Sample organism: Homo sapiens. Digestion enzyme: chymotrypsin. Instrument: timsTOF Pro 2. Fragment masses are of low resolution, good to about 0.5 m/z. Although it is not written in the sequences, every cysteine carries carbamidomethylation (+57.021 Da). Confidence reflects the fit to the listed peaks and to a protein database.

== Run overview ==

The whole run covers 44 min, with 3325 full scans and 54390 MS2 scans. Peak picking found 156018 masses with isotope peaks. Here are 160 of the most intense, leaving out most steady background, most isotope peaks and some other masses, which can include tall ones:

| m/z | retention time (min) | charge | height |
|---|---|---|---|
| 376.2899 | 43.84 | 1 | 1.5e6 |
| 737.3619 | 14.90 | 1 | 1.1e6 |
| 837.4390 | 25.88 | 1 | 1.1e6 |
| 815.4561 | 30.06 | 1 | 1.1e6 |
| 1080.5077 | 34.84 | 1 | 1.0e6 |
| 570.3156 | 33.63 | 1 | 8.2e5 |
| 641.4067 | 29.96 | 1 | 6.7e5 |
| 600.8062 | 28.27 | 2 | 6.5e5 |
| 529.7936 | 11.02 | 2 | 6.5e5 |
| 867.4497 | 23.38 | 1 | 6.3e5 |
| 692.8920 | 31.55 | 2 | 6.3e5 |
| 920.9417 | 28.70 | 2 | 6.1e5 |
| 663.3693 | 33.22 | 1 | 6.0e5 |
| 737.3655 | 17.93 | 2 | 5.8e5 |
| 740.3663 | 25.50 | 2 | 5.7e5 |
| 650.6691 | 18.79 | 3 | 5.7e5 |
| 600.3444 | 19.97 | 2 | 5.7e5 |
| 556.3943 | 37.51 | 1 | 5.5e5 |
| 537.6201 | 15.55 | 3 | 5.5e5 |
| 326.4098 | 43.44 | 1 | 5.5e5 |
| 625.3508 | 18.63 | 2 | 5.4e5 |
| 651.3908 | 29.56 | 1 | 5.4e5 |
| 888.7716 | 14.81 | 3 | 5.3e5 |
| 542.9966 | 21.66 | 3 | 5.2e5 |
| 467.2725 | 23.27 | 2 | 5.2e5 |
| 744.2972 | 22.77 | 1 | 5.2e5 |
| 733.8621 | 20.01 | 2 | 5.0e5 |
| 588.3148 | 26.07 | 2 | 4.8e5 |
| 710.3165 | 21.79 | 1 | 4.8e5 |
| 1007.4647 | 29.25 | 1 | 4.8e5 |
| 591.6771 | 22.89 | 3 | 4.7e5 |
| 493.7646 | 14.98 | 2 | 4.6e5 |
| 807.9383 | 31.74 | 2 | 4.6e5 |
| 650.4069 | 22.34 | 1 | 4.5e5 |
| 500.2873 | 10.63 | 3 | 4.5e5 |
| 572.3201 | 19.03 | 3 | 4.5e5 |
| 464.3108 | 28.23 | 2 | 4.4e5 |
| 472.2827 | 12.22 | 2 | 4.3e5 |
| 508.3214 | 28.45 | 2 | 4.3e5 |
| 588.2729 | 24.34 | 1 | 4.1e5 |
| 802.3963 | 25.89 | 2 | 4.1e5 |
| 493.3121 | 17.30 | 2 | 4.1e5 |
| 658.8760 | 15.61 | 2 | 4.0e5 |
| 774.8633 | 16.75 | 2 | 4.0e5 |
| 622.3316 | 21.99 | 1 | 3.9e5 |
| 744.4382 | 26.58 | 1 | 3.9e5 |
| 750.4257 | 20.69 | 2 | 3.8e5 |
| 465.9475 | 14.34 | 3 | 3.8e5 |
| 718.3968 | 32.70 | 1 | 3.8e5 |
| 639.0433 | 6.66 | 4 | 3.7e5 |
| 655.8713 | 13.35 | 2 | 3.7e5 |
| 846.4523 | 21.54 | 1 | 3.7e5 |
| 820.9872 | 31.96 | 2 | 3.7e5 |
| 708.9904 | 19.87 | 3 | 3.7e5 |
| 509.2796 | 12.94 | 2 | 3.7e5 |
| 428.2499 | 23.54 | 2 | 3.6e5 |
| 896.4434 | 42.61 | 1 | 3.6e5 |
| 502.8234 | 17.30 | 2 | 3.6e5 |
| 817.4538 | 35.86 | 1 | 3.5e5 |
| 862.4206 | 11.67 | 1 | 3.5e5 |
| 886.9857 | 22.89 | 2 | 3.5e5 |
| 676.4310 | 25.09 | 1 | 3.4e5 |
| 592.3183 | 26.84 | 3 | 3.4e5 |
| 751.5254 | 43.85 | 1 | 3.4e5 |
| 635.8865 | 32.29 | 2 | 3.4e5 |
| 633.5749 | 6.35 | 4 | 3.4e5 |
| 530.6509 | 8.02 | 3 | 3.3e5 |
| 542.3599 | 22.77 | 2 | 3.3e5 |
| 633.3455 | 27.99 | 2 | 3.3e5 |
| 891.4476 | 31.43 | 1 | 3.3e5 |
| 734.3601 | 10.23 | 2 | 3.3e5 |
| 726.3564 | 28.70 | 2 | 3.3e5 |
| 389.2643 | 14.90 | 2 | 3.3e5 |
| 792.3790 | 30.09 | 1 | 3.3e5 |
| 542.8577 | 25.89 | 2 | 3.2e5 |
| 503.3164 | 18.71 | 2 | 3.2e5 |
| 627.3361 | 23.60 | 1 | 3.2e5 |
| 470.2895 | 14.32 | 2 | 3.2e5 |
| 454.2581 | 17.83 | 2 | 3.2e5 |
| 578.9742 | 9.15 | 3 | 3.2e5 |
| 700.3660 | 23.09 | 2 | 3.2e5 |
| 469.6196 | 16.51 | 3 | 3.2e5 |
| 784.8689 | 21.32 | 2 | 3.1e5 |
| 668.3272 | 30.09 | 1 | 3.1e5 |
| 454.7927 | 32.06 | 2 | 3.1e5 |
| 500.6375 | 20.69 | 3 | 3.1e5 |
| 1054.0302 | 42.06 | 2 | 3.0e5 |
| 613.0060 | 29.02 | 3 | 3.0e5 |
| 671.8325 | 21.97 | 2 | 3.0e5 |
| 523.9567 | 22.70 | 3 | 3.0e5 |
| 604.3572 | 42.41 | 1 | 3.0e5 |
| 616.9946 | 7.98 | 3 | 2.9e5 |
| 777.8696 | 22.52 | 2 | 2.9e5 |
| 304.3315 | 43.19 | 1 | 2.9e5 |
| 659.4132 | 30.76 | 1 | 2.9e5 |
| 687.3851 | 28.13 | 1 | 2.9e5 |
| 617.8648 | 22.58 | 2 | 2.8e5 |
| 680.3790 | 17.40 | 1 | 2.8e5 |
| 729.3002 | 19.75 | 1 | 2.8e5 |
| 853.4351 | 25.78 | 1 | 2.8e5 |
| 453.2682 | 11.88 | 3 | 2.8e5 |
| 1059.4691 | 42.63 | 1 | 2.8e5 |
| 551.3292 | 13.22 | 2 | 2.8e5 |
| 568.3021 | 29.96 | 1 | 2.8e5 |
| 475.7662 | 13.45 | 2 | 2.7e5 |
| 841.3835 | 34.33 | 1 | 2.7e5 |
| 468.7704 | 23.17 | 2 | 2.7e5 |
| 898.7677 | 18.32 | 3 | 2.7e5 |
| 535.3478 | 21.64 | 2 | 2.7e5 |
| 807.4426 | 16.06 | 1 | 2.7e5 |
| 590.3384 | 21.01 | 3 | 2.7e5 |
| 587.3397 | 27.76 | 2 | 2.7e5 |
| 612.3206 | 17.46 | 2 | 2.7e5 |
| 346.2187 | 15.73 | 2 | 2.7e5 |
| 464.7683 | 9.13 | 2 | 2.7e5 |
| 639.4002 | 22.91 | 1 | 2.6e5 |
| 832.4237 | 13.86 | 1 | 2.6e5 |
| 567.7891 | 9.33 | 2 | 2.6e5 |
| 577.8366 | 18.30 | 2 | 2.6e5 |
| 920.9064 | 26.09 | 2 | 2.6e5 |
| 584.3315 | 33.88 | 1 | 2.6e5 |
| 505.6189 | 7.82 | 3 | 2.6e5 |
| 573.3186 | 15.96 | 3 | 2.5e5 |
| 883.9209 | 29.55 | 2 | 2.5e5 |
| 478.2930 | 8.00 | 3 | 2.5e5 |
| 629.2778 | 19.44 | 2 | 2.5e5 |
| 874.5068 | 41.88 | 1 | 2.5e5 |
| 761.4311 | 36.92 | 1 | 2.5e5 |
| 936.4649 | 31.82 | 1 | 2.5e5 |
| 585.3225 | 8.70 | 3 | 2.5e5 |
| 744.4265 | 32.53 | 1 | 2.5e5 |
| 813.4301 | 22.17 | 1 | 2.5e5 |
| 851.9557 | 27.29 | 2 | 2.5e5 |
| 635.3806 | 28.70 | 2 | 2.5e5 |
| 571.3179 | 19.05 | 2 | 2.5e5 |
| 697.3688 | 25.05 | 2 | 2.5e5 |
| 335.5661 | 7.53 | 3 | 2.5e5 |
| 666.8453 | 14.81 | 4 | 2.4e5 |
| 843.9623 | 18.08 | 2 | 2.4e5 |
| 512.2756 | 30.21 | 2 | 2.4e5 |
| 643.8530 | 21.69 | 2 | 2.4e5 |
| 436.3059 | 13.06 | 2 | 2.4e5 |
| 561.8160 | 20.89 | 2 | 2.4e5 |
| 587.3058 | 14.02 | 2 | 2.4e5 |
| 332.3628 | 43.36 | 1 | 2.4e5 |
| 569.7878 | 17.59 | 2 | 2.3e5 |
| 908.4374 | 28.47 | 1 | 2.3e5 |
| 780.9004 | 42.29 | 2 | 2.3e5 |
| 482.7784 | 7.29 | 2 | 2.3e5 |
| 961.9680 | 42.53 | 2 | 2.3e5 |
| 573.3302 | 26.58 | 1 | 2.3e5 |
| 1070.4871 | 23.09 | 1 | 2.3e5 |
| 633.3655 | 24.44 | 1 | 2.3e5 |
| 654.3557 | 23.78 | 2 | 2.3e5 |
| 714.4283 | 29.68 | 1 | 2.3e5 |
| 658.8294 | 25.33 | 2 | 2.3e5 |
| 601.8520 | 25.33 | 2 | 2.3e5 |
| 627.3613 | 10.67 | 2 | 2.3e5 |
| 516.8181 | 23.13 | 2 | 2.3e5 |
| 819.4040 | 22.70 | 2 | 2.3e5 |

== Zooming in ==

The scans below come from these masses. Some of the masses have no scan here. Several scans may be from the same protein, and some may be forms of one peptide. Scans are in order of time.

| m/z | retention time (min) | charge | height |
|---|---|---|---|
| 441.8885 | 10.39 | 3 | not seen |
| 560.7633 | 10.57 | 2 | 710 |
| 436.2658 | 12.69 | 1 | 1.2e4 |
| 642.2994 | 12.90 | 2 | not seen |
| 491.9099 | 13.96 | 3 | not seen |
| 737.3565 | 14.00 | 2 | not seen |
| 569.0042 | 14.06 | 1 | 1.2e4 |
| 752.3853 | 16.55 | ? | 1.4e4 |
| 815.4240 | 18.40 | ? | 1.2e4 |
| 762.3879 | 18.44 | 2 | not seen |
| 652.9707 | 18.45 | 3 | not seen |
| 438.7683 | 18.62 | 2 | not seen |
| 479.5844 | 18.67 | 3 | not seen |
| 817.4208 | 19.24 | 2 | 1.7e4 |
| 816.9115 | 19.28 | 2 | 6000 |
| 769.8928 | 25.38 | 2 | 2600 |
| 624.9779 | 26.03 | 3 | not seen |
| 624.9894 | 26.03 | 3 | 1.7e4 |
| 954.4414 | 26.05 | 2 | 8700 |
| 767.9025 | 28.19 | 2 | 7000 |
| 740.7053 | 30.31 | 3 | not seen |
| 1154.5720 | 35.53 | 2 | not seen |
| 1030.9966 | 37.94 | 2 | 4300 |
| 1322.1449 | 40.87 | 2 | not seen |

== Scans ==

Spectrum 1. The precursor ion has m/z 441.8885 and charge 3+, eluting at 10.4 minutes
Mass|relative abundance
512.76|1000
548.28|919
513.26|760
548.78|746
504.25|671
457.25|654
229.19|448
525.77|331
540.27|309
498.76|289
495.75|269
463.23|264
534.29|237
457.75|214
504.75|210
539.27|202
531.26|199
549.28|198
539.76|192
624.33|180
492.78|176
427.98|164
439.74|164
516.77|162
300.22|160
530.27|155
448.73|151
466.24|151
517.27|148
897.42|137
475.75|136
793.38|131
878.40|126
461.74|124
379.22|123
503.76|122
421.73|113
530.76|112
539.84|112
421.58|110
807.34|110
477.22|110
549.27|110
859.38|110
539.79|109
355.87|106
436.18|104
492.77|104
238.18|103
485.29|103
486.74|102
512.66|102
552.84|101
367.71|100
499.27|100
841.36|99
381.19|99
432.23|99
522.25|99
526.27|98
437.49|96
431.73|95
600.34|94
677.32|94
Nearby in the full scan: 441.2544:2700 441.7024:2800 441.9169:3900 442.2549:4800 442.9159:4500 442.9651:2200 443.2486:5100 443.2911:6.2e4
First choice: VSPPDQRDEAPL
Match confidence: probable, 90%
Lower-ranked matches: none
Assigned peaks:
y2	229.19
y3	300.22
b4	381.19
p-H2O+++	436.18
b9++	512.76
b10++	548.28
b6	624.33

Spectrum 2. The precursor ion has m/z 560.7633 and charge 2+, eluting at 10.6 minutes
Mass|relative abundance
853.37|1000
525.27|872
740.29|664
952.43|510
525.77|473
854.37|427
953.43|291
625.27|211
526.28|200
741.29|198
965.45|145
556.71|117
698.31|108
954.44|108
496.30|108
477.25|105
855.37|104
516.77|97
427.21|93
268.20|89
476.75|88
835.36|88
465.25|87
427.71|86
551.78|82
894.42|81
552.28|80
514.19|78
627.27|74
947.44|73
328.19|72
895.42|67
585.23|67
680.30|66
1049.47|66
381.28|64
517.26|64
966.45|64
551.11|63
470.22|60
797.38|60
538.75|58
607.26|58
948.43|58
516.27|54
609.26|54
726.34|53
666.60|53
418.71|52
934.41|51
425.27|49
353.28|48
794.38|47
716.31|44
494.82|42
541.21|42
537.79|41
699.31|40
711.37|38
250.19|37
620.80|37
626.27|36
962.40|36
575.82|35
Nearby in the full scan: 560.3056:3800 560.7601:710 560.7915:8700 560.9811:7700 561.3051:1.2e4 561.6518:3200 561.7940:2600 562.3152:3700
First choice: APVLDCHTAH
Match confidence: confident, 99%
Lower-ranked matches: none
Assigned peaks:
b3-H2O	250.19
b3	268.20
y3	328.19
a4	353.28
b4	381.28
y7++	427.21
y4	465.25
y8++	476.75
b5	496.30
y9++	525.27
p-H2O++	551.78
y5-H2O	607.26
y5	625.27
y5 isotope	626.27
y6	740.29
y6 isotope	741.29
y7-H2O	835.36
y7	853.37
y7 isotope	854.37
b8	894.42
y8-H2O	934.41
b9-H2O	947.44
y8	952.43
y8 isotope	953.43
b9	965.45
b9 isotope	966.45
y9	1049.47

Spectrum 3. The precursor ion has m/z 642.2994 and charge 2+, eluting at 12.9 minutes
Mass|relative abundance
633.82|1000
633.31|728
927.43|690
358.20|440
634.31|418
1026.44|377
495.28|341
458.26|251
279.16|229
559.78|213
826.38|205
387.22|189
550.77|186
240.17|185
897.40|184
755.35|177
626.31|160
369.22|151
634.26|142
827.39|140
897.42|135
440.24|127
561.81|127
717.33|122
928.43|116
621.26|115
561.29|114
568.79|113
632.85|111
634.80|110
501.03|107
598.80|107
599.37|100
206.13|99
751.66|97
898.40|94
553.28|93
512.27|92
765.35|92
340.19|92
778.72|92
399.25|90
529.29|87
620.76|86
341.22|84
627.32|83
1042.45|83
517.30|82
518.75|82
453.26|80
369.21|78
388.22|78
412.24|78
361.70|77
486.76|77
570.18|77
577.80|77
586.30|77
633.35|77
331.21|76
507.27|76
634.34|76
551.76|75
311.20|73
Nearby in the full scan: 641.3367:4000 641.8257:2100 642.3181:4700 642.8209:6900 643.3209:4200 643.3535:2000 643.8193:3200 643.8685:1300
First choice: EKEAAEMGKGSF
Match confidence: confident, 99%
Lower-ranked matches: none
Assigned peaks:
b2-H2O	240.17
b3-H2O	369.22
b3	387.22
b4-H2O	440.24
b4	458.26
y5	495.28
b5-NH3	512.27
b5	529.29
y11++	577.80
y6	626.31
y6 isotope	627.32
p-H2O++	633.31
y7	755.35
y8	826.38
y8 isotope	827.39
y9	897.40
y10	1026.44

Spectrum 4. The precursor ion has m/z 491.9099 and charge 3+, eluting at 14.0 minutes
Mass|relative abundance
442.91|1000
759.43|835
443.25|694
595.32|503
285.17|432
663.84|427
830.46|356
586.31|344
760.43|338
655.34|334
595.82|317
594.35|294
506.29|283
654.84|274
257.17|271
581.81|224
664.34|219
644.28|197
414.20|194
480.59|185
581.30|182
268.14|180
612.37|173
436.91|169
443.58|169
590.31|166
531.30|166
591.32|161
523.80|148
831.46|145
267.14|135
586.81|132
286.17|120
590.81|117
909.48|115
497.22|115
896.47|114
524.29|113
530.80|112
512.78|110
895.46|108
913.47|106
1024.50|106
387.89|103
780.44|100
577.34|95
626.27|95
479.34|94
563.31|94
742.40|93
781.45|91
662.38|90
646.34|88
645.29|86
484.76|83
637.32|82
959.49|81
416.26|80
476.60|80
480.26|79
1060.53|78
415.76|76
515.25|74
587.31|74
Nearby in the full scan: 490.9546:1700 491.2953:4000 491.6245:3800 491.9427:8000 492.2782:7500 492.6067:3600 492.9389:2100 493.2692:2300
First choice: FHETEAPRPKDF
Match confidence: confident, 99%
Lower-ranked matches: none
Assigned peaks:
a2	257.17
b2-H2O	267.14
b2	285.17
b3	414.20
y7++	415.76
y11+++	442.91
y8++	480.59
b8++	484.76
b4-H2O	497.22
y4	506.29
b4	515.25
b9-H2O++	524.29
y9++	530.80
y10-H2O++	586.31
y10++	595.32
b5-H2O	626.27
b5	644.28
b5 isotope	645.29
b11++ or y11-H2O++	654.84
y5	662.38
y11++	663.84
y6-NH3	742.40
y6	759.43
y6 isotope	760.43
y7	830.46
y7 isotope	831.46
y8	959.49
y9	1060.53

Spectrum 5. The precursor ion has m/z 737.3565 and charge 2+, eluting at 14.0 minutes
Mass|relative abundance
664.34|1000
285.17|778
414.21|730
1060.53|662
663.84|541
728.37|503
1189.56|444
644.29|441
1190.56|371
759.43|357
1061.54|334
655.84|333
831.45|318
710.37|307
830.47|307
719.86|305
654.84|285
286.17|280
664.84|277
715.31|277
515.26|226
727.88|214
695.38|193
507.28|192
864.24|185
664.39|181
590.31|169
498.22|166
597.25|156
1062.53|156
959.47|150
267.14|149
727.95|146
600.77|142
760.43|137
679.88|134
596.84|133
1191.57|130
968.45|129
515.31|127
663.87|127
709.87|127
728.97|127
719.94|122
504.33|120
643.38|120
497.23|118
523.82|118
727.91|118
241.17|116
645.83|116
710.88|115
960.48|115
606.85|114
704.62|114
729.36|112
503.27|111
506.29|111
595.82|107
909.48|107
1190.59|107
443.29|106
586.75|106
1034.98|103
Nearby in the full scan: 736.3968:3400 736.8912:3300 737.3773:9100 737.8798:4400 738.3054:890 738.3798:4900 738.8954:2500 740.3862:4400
Same neutral mass as scan 4, at another charge and at about the same time. Shared peaks include scan 4's b4, b5, y4, y6, y7, y8, y9 and y11++.
First choice: FHETEAPRPKDF
Match confidence: confident, 99%
Lower-ranked matches: none
Assigned peaks:
b2-H2O	267.14
b2	285.17
b3	414.21
b4-H2O	497.23
y4	506.29
b4	515.26
b5	644.29
b11++ or y11-H2O++	654.84
y11++	663.84
b6	715.31
p-H2O++	728.37
y6	759.43
y6 isotope	760.43
y7	830.47
y8	959.47
y8 isotope	960.48
b8	968.45
y9	1060.53
y9 isotope	1061.54
y10	1189.56
y10 isotope	1190.56

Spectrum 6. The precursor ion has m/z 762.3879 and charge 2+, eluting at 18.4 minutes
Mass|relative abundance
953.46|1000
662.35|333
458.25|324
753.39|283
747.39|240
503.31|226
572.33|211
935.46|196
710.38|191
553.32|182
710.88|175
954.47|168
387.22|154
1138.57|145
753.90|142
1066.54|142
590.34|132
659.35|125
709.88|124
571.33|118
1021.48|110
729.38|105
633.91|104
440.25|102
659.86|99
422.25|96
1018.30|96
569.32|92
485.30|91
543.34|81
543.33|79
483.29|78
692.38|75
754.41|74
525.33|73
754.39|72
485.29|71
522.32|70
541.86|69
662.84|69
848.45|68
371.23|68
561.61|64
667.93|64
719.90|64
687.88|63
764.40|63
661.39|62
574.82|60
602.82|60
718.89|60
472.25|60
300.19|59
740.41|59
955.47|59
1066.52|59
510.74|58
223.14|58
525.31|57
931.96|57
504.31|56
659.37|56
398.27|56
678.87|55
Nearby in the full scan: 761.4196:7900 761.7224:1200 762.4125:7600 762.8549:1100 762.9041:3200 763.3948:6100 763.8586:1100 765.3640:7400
First choice: SLADALPEHSPAKTS
Match confidence: confident, 99%
Lower-ranked matches: none
Assigned peaks:
b4	387.22
b5-H2O	440.25
b5	458.25
y5-H2O	485.30
y5	503.31
y5 isotope	504.31
a6	543.34
b6-H2O	553.32
y11++	569.32
b6	571.33
y6-H2O	572.33
y6	590.34
b13++	659.35
y13++	662.35
b14++ or y14-H2O++	709.88
y14++	718.89
p-H2O++	753.39
y9-H2O	935.46
y9	953.46
y9 isotope	954.47
b10	1021.48
y10	1066.54

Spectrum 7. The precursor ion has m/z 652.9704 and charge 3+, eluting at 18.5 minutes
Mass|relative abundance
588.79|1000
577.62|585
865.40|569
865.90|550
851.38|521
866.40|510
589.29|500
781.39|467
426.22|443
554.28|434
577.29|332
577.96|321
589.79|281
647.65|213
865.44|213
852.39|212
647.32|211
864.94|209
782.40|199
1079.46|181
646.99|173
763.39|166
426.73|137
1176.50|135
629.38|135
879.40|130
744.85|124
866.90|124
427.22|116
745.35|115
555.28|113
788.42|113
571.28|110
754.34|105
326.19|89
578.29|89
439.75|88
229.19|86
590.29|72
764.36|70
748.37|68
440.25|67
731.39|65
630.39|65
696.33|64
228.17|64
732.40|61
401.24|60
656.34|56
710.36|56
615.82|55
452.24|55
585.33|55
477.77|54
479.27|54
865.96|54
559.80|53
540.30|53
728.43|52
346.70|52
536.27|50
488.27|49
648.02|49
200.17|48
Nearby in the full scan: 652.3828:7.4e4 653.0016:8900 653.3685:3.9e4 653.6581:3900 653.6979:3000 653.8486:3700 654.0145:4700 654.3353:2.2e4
First choice: QVPSGPSGAPPMPGGPHSYH
Match confidence: probable, 90%
Lower-ranked matches: none
Assigned peaks:
a2	200.17
b2	228.17
y8++	426.22
b10++	439.75
b5-NH3	452.24
b11-H2O++	479.27
b11++	488.27
y10++	540.30
y18+++	577.62
y11++	588.79
p-H2O+++	647.32
y14++	696.33
b8	710.36
y15++	744.85
y7	754.34
b9-H2O	763.39
b9	781.39
b9 isotope	782.40
y8	851.38
y8 isotope	852.39
y18++	865.40
y10	1079.46
y11	1176.50

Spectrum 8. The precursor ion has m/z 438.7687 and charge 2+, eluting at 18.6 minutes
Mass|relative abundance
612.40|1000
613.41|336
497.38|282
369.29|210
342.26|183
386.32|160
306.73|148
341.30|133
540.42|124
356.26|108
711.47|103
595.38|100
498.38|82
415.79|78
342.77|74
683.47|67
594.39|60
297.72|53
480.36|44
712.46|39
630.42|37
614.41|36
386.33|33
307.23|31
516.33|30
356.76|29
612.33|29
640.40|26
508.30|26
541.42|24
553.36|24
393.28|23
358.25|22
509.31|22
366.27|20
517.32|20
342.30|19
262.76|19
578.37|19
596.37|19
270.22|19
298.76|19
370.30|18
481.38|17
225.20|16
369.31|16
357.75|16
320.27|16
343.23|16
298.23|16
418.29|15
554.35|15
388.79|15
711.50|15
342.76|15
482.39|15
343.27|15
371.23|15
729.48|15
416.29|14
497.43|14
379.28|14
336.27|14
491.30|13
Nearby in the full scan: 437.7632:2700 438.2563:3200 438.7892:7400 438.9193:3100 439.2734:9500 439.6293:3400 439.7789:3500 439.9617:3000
First choice: RLVKDVF
Match confidence: confident, 99%
Lower-ranked matches: none
Assigned peaks:
b5++	306.73
a3	341.30
b6++	356.26
b3	369.29
b4-NH3	480.36
b4-NH3 isotope	481.38
b4	497.38
y4	508.30
b5-H2O	594.39
b5-NH3	595.38
b5-NH3 isotope	596.37
b5	612.40
b5 isotope	613.41
a6	683.47
b6	711.47

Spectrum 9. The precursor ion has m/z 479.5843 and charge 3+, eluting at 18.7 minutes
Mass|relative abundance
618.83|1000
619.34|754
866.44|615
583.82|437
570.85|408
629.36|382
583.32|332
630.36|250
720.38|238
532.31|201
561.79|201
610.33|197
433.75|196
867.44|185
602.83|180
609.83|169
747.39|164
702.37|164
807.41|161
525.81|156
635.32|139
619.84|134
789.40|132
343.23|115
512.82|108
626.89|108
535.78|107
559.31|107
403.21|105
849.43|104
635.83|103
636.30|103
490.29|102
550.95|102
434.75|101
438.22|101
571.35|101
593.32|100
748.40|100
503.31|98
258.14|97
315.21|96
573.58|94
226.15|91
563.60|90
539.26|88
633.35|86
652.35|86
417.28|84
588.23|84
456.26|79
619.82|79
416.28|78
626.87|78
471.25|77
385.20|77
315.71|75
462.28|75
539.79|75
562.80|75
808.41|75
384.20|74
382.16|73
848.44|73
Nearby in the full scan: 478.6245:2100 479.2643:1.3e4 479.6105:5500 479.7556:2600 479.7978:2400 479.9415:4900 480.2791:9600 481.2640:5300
Relative to scan 6, the neutral mass is about 87.03 Da lighter. The peaks in common include that scan's b6. Shifted by that mass, divided by the ion's charge: that scan's y5 to 416.28 (y4 here), y6 to 503.31 (y5 here), y9 to 866.44 (y8 here), y11++ to 525.81 (y10++ here), y13++ to 618.83 (y12++ here).
First choice: SLADALPEHSPAKT
Match confidence: confident, 99%
Lower-ranked matches: none
Assigned peaks:
y7++	385.20
y4	416.28
y8++	433.75
y9++	490.29
y5	503.31
y10++	525.81
b11-H2O++	550.95
b6	571.35
y11++	583.32
y12++	618.83
y8-H2O	848.44
y8	866.44
y8 isotope	867.44

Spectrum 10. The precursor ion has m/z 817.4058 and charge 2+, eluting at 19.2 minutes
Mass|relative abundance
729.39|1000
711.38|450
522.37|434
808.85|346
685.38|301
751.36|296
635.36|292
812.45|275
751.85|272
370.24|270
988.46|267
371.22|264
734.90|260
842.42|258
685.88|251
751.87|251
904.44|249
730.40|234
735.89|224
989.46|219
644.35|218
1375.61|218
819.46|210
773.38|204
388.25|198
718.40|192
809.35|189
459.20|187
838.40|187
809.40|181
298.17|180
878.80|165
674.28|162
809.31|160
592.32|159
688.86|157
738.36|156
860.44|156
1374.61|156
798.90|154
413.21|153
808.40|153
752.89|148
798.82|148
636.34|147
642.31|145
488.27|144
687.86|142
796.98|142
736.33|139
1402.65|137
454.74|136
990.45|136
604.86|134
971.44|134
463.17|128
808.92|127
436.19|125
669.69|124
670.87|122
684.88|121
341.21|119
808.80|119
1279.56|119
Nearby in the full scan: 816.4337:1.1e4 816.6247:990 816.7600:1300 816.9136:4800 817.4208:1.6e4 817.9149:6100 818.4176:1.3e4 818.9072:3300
First choice: ETEKLQMEQQQQL with an M+1 precursor
Match confidence: probable, 90%
Lower-ranked matches: none
Assigned peaks:
y3-H2O	370.24
y3	388.25
b4	488.27
y5	644.35
b6-H2O	711.38
b6	729.39
b6 isotope	730.40
y6	773.38
p-NH3++	808.85
b7-H2O	842.42
b7	860.44
y7	904.44
b8-H2O	971.44
y11	1402.65

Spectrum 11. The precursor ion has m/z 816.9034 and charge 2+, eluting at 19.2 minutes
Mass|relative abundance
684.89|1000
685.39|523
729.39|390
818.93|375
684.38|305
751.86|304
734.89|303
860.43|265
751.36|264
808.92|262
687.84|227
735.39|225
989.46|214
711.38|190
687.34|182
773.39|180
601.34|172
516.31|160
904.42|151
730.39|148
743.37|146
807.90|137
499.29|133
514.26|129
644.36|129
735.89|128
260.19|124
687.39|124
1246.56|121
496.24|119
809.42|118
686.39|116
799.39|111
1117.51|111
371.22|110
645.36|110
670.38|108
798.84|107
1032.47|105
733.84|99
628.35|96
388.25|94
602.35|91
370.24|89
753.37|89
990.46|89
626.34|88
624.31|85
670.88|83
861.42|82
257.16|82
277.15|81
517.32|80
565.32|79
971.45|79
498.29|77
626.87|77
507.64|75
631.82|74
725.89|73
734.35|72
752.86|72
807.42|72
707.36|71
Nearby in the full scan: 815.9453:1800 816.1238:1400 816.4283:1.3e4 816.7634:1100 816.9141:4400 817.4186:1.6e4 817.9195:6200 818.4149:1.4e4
First choice: ETEKLQMEQQQQL
Match confidence: probable, 90%
Lower-ranked matches: none
Assigned peaks:
y2	260.19
y3-H2O	370.24
y3-NH3	371.22
y3	388.25
y4-H2O	498.29
y4-NH3	499.29
y4	516.31
b5	601.34
b5 isotope	602.35
y5-H2O	626.34
y5	644.36
b11++	687.34
b6-H2O	711.38
b6	729.39
b6 isotope	730.39
b12++	751.36
y6	773.39
p-H2O++	807.90
b7	860.43
b7 isotope	861.42
y7	904.42
b8-H2O	971.45
b8	989.46
b8 isotope	990.46
y8	1032.47
b9	1117.51

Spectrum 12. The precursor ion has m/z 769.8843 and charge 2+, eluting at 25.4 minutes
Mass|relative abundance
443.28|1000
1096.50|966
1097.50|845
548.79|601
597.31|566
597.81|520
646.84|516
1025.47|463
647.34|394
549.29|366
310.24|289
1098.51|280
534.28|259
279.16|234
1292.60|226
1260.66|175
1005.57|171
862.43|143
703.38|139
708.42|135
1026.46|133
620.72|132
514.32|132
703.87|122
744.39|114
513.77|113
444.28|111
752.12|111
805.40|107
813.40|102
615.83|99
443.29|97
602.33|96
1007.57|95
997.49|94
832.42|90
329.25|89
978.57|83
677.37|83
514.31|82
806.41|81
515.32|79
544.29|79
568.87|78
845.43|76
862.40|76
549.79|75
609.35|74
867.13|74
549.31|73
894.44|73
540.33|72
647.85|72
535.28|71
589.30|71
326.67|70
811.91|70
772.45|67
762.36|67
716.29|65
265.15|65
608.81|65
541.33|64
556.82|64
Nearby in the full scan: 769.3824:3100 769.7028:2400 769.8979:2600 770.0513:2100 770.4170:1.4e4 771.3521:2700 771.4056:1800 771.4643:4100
First choice: NHPGQISAGYAPVLD
Match confidence: confident, 99%
Lower-ranked matches: none
Assigned peaks:
y4	443.28
y5	514.32
b5	534.28
b5 isotope	535.28
b11++	548.79
b12++	597.31
b13++	646.84
b6	647.34
y6	677.37
b14++	703.38
y8 or b8	805.40
b9-NH3	845.43
b9	862.43
a10	997.49
y10	1005.57
b10-H2O	1007.57
b10	1025.47
b10 isotope	1026.46
b11	1096.50
b11 isotope	1097.50
b13	1292.60

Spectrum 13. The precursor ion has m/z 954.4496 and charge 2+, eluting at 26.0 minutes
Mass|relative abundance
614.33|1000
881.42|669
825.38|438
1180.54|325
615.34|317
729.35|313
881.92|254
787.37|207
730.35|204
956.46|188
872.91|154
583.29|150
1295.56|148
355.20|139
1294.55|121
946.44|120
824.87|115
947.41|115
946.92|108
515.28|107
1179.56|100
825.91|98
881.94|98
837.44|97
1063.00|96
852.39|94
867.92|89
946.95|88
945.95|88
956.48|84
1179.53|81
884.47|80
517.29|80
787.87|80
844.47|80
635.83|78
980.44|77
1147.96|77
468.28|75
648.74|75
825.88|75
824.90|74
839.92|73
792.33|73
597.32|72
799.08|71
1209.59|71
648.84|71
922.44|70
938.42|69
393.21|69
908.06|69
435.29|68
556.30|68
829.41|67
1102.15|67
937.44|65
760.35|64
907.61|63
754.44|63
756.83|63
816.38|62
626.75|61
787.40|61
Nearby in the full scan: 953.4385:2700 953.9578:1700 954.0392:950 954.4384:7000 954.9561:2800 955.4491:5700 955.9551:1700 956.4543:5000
First choice: ISFDTDRSGTVDPQELQ
Match confidence: confident, 99%
Lower-ranked matches: none
Assigned peaks:
a4	435.29
y4	517.29
y5-NH3	597.32
y5	614.33
y5 isotope	615.34
y6	729.35
b15++	824.87
b16++	881.42
b8	922.44
b11	1179.56
b12	1294.55

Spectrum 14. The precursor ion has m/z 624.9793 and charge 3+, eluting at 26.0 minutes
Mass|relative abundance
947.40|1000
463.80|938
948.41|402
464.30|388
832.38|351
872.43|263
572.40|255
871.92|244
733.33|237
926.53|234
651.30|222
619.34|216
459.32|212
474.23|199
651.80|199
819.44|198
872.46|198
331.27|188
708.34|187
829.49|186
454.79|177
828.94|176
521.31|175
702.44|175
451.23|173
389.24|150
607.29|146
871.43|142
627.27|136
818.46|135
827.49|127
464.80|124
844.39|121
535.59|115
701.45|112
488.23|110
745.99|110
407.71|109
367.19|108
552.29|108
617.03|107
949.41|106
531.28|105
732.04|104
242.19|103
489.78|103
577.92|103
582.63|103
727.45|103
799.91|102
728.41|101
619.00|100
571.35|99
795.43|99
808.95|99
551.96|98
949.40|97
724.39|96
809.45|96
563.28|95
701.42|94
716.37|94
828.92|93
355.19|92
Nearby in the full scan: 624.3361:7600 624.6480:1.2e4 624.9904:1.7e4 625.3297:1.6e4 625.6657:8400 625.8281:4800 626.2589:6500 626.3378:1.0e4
First choice: DTDRSGTVDPQELQKAL
Match confidence: confident, 99%
Lower-ranked matches: none
Assigned peaks:
y3	331.27
b7++	367.19
y4	459.32
y8++	463.80
b9++	474.23
b4	488.23
y9++	521.31
y5	572.40
b12++	651.30
y6	701.45
b7	733.33
y15++	828.94
y7	829.49
b8	832.38
b16++	871.43
y8	926.53
b9	947.40
b9 isotope	948.41

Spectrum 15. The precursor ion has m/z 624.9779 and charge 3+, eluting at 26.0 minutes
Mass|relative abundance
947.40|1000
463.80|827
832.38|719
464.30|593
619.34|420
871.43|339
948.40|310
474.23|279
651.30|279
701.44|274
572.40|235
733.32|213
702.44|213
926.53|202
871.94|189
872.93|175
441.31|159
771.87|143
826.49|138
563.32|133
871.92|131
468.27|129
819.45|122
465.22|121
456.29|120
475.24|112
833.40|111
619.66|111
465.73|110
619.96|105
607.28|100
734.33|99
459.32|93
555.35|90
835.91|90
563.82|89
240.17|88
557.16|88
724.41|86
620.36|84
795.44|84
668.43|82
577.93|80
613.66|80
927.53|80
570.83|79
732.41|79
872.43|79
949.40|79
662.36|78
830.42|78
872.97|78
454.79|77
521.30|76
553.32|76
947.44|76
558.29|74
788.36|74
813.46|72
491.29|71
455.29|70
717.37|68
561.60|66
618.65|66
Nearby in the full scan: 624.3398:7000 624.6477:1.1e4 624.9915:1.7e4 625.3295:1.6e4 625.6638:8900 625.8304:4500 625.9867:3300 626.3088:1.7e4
The same precursor as scan 14 and at about the same time. Shared peaks include scan 14's b12++, b16++, y4, y5, y6, y8, y8++ and y9++.
First choice: DTDRSGTVDPQELQKAL
Match confidence: confident, 99%
Lower-ranked matches: none
Assigned peaks:
y4-H2O	441.31
y8-H2O++	454.79
y4	459.32
y8++	463.80
b9++	474.23
y9++	521.30
y5-NH3	555.35
y10++	570.83
y5	572.40
b11-H2O++	577.93
p-H2O+++	619.34
b12++	651.30
y6	701.44
b7	733.32
b7 isotope	734.33
b14++ or y14++	771.87
b8	832.38
b8 isotope	833.40
b15++	835.91
b16++	871.43
y8	926.53
y8 isotope	927.53
b9	947.40

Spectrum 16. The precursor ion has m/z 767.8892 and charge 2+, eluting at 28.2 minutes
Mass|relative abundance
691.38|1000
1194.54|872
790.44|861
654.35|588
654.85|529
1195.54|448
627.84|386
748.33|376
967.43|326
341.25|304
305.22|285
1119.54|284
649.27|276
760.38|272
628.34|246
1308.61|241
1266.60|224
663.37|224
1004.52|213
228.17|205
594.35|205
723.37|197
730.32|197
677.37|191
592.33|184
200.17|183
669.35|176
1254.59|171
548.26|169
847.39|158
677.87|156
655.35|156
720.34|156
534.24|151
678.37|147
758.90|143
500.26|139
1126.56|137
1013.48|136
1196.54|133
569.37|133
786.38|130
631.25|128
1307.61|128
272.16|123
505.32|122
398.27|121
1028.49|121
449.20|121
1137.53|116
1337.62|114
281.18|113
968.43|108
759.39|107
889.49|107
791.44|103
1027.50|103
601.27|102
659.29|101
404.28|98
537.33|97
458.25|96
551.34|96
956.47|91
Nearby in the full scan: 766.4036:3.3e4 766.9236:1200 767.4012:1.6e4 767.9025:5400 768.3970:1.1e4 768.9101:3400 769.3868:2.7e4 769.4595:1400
First choice: NIIGGLDEEGKGAVY
Match confidence: confident, 99%
Lower-ranked matches: none
Assigned peaks:
a2	200.17
b2	228.17
y2	281.18
b3	341.25
b4	398.27
y5	537.33
b6-NH3	551.34
y11++	569.37
b12++	592.33
y6	594.35
b13++	627.84
y13++	654.35
b14++	677.37
y7	723.37
p-H2O++	758.90
y9	967.43
y9 isotope	968.43
y11-H2O	1119.54
b11	1126.56
y11	1137.53
y12	1194.54
y12 isotope	1195.54
b13	1254.59
y13	1307.61

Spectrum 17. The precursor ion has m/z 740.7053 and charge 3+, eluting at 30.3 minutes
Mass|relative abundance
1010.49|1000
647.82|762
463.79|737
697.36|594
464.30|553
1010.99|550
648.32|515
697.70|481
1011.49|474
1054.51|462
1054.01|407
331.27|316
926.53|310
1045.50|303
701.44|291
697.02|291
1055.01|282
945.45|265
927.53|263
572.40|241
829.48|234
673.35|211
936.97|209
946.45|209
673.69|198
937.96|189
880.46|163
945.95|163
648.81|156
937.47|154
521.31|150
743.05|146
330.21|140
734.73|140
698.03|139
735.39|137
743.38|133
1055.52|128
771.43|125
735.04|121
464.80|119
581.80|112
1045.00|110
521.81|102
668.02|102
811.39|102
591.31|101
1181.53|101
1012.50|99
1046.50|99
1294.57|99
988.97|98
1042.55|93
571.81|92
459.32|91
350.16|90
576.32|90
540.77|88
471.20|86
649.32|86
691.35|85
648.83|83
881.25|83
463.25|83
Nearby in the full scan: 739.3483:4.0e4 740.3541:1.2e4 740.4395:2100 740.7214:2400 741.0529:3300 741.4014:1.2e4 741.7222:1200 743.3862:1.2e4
Compared with scan 13, the neutral mass is about 312.21 Da heavier. Shared peaks include scan 13's b12. Shifted by that mass: scan 13's y4 to 829.48 (y7 here), y5 to 926.53 (y8 here).
First choice: ISFDTDRSGTVDPQELQKAL
Match confidence: confident, 99%
Lower-ranked matches: none
Assigned peaks:
b3-H2O	330.21
y3	331.27
y4	459.32
b4	463.25
y8++	463.79
y9++	521.31
b10++	540.77
y5	572.40
b12++	647.82
y6	701.44
p-H2O+++	734.73
y14++	771.43
y7	829.48
y8	926.53
b17++	945.45
y18++	1010.49
b19++	1045.50
y19++	1054.51
b12	1294.57

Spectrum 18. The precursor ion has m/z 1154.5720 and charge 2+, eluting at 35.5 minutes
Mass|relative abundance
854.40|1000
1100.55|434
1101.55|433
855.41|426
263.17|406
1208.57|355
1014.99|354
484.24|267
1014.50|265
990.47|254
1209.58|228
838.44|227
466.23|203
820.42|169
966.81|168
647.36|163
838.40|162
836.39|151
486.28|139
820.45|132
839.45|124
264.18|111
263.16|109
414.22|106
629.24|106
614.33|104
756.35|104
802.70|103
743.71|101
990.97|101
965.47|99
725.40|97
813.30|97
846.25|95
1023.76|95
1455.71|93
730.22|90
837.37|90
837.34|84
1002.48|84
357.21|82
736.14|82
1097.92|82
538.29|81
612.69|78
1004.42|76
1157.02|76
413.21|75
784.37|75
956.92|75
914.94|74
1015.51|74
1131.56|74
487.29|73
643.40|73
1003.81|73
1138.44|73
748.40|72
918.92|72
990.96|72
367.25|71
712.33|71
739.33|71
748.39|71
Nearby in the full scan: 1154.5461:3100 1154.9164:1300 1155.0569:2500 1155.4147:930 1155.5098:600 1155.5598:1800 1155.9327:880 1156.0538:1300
First choice: NNPSAPSSVPSGLPPSATPSTVPF
Match confidence: probable, 90%
Lower-ranked matches: none
Assigned peaks:
y2	263.17
b4	413.21
b5-H2O	466.23
b5	484.24
y6	647.36
y7	748.40
b9-H2O	836.39
b9	854.40
b9 isotope	855.41
y11	1100.55
b13	1208.57
b13 isotope	1209.58

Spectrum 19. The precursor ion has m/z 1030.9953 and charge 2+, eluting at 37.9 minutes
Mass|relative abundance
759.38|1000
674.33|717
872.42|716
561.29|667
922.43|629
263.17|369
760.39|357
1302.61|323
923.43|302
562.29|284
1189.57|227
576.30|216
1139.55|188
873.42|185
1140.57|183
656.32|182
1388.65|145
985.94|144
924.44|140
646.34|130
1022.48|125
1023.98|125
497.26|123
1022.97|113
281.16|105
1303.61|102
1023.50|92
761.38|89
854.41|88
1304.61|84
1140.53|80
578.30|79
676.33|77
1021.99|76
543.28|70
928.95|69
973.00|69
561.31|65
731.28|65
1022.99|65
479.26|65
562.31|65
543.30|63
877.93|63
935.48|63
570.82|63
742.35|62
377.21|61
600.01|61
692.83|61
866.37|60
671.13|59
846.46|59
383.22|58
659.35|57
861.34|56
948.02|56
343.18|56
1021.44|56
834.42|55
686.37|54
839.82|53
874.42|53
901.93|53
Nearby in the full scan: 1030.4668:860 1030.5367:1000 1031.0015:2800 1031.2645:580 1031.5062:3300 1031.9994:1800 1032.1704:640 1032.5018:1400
First choice: PAPTGSYPTPGLYPTPSNPF
Match confidence: probable, 90%
Lower-ranked matches: none
Assigned peaks:
y2	263.17
y3	377.21
y5-H2O	543.28
y5	561.29
a7	646.34
b7-H2O	656.32
b7	674.33
y7-NH3	742.35
y7	759.38
y7 isotope	760.39
b9-H2O	854.41
b9	872.42
b9 isotope	873.42
y8	922.43
y8 isotope	923.43
p-H2O++	1021.99
p-NH3++	1022.97
b12	1139.55
b12 isotope	1140.53
y11	1189.57
b13	1302.61
b13 isotope	1303.61

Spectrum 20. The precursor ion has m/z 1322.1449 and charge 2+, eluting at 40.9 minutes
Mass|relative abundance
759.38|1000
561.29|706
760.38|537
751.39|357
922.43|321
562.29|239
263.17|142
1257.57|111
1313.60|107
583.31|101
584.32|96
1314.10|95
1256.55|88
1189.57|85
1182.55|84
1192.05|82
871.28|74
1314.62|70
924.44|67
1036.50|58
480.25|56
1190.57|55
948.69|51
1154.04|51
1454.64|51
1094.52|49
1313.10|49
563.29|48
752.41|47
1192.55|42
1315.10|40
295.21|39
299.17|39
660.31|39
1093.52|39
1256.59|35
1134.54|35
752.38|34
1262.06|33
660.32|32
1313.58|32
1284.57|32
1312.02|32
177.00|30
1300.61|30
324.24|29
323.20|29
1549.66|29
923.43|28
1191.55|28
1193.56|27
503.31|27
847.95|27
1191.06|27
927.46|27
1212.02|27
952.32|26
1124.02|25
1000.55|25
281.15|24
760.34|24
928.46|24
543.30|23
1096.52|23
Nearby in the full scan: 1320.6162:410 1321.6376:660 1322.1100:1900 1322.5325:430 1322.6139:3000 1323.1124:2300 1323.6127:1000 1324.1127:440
Relative to scan 19, this peptide measures about 582.30 Da heavier. Shared peaks include that scan's y2, y5, y7, y8 and y11. Moved by the same mass: scan 19's b7 to 1256.55 (b13 here), b9 to 1454.64 (b15 here).
First choice: GPPAPYPAPTGSYPTPGLYPTPSNPF
Match confidence: probable, 90%
Lower-ranked matches: none
Assigned peaks:
y2	263.17
a4	295.21
b4	323.20
y5-H2O	543.30
y5	561.29
y5 isotope	562.29
b6	583.31
b8	751.39
b8 isotope	752.38
y7	759.38
y7 isotope	760.34
y8	922.43
y8 isotope	923.43
b12	1093.52
y11	1189.57
y11 isotope	1190.57
b13	1256.55
p-H2O++	1313.10
p-NH3++	1314.10
b15	1454.64

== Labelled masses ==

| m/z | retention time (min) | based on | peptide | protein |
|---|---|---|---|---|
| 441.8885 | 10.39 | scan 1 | VSPPDQRDEAPL | - |
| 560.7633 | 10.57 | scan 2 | APVLDCHTAH | EEF1A1 |
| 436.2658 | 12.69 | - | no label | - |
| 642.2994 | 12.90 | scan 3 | EKEAAEMGKGSF | EEF1A1 (or a close relative) |
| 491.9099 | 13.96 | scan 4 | FHETEAPRPKDF | NDUFA6 |
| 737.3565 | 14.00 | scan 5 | FHETEAPRPKDF | NDUFA6 |
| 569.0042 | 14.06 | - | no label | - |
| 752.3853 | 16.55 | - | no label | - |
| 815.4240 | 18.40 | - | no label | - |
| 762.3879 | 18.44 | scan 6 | SLADALPEHSPAKTS | MAPK1IP1L |
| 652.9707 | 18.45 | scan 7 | QVPSGPSGAPPMPGGPHSYH | MAPK1IP1L |
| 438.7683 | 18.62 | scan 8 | RLVKDVF | PSMB1 |
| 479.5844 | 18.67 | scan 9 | SLADALPEHSPAKT | MAPK1IP1L |
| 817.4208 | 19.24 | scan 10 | ETEKLQMEQQQQL with an M+1 precursor | TOMM22 |
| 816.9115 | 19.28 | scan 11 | ETEKLQMEQQQQL | TOMM22 |
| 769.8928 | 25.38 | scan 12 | NHPGQISAGYAPVLD | EEF1A1 (or a close relative) |
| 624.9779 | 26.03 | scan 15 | DTDRSGTVDPQELQKAL | SRI |
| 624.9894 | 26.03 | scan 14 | DTDRSGTVDPQELQKAL | SRI |
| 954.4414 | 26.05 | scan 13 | ISFDTDRSGTVDPQELQ | SRI |
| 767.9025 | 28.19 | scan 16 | NIIGGLDEEGKGAVY | PSMB1 |
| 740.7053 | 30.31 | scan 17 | ISFDTDRSGTVDPQELQKAL | SRI |
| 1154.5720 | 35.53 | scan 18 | NNPSAPSSVPSGLPPSATPSTVPF | MAPK1IP1L |
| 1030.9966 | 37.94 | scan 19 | PAPTGSYPTPGLYPTPSNPF | MAPK1IP1L |
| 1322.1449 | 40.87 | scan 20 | GPPAPYPAPTGSYPTPGLYPTPSNPF | MAPK1IP1L |

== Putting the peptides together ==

- Scans 2, 3 and 12: 3 peptides of Elongation factor 1-alpha 1 (EEF1A1, P68104). These scans cover residues 43-54 and 348-367 of its 462 residues. 2 of the peptides could also come from a close relative.
- Scans 6, 7, 9, 18, 19 and 20: 6 peptides of MAPK-interacting and spindle-stabilizing protein-like (MAPK1IP1L, Q8NDC0). These scans cover residues 6-20, 41-64 and 200-245 of its 245 residues.
- Scans 8 and 16: 2 peptides of Proteasome subunit beta type-1 (PSMB1, P20618). These scans cover residues 136-150 and 201-207 of its 241 residues.
- Scans 13, 14, 15 and 17: 3 peptides of Sorcin (SRI, P30626). These scans cover residues 110-129 of its 198 residues.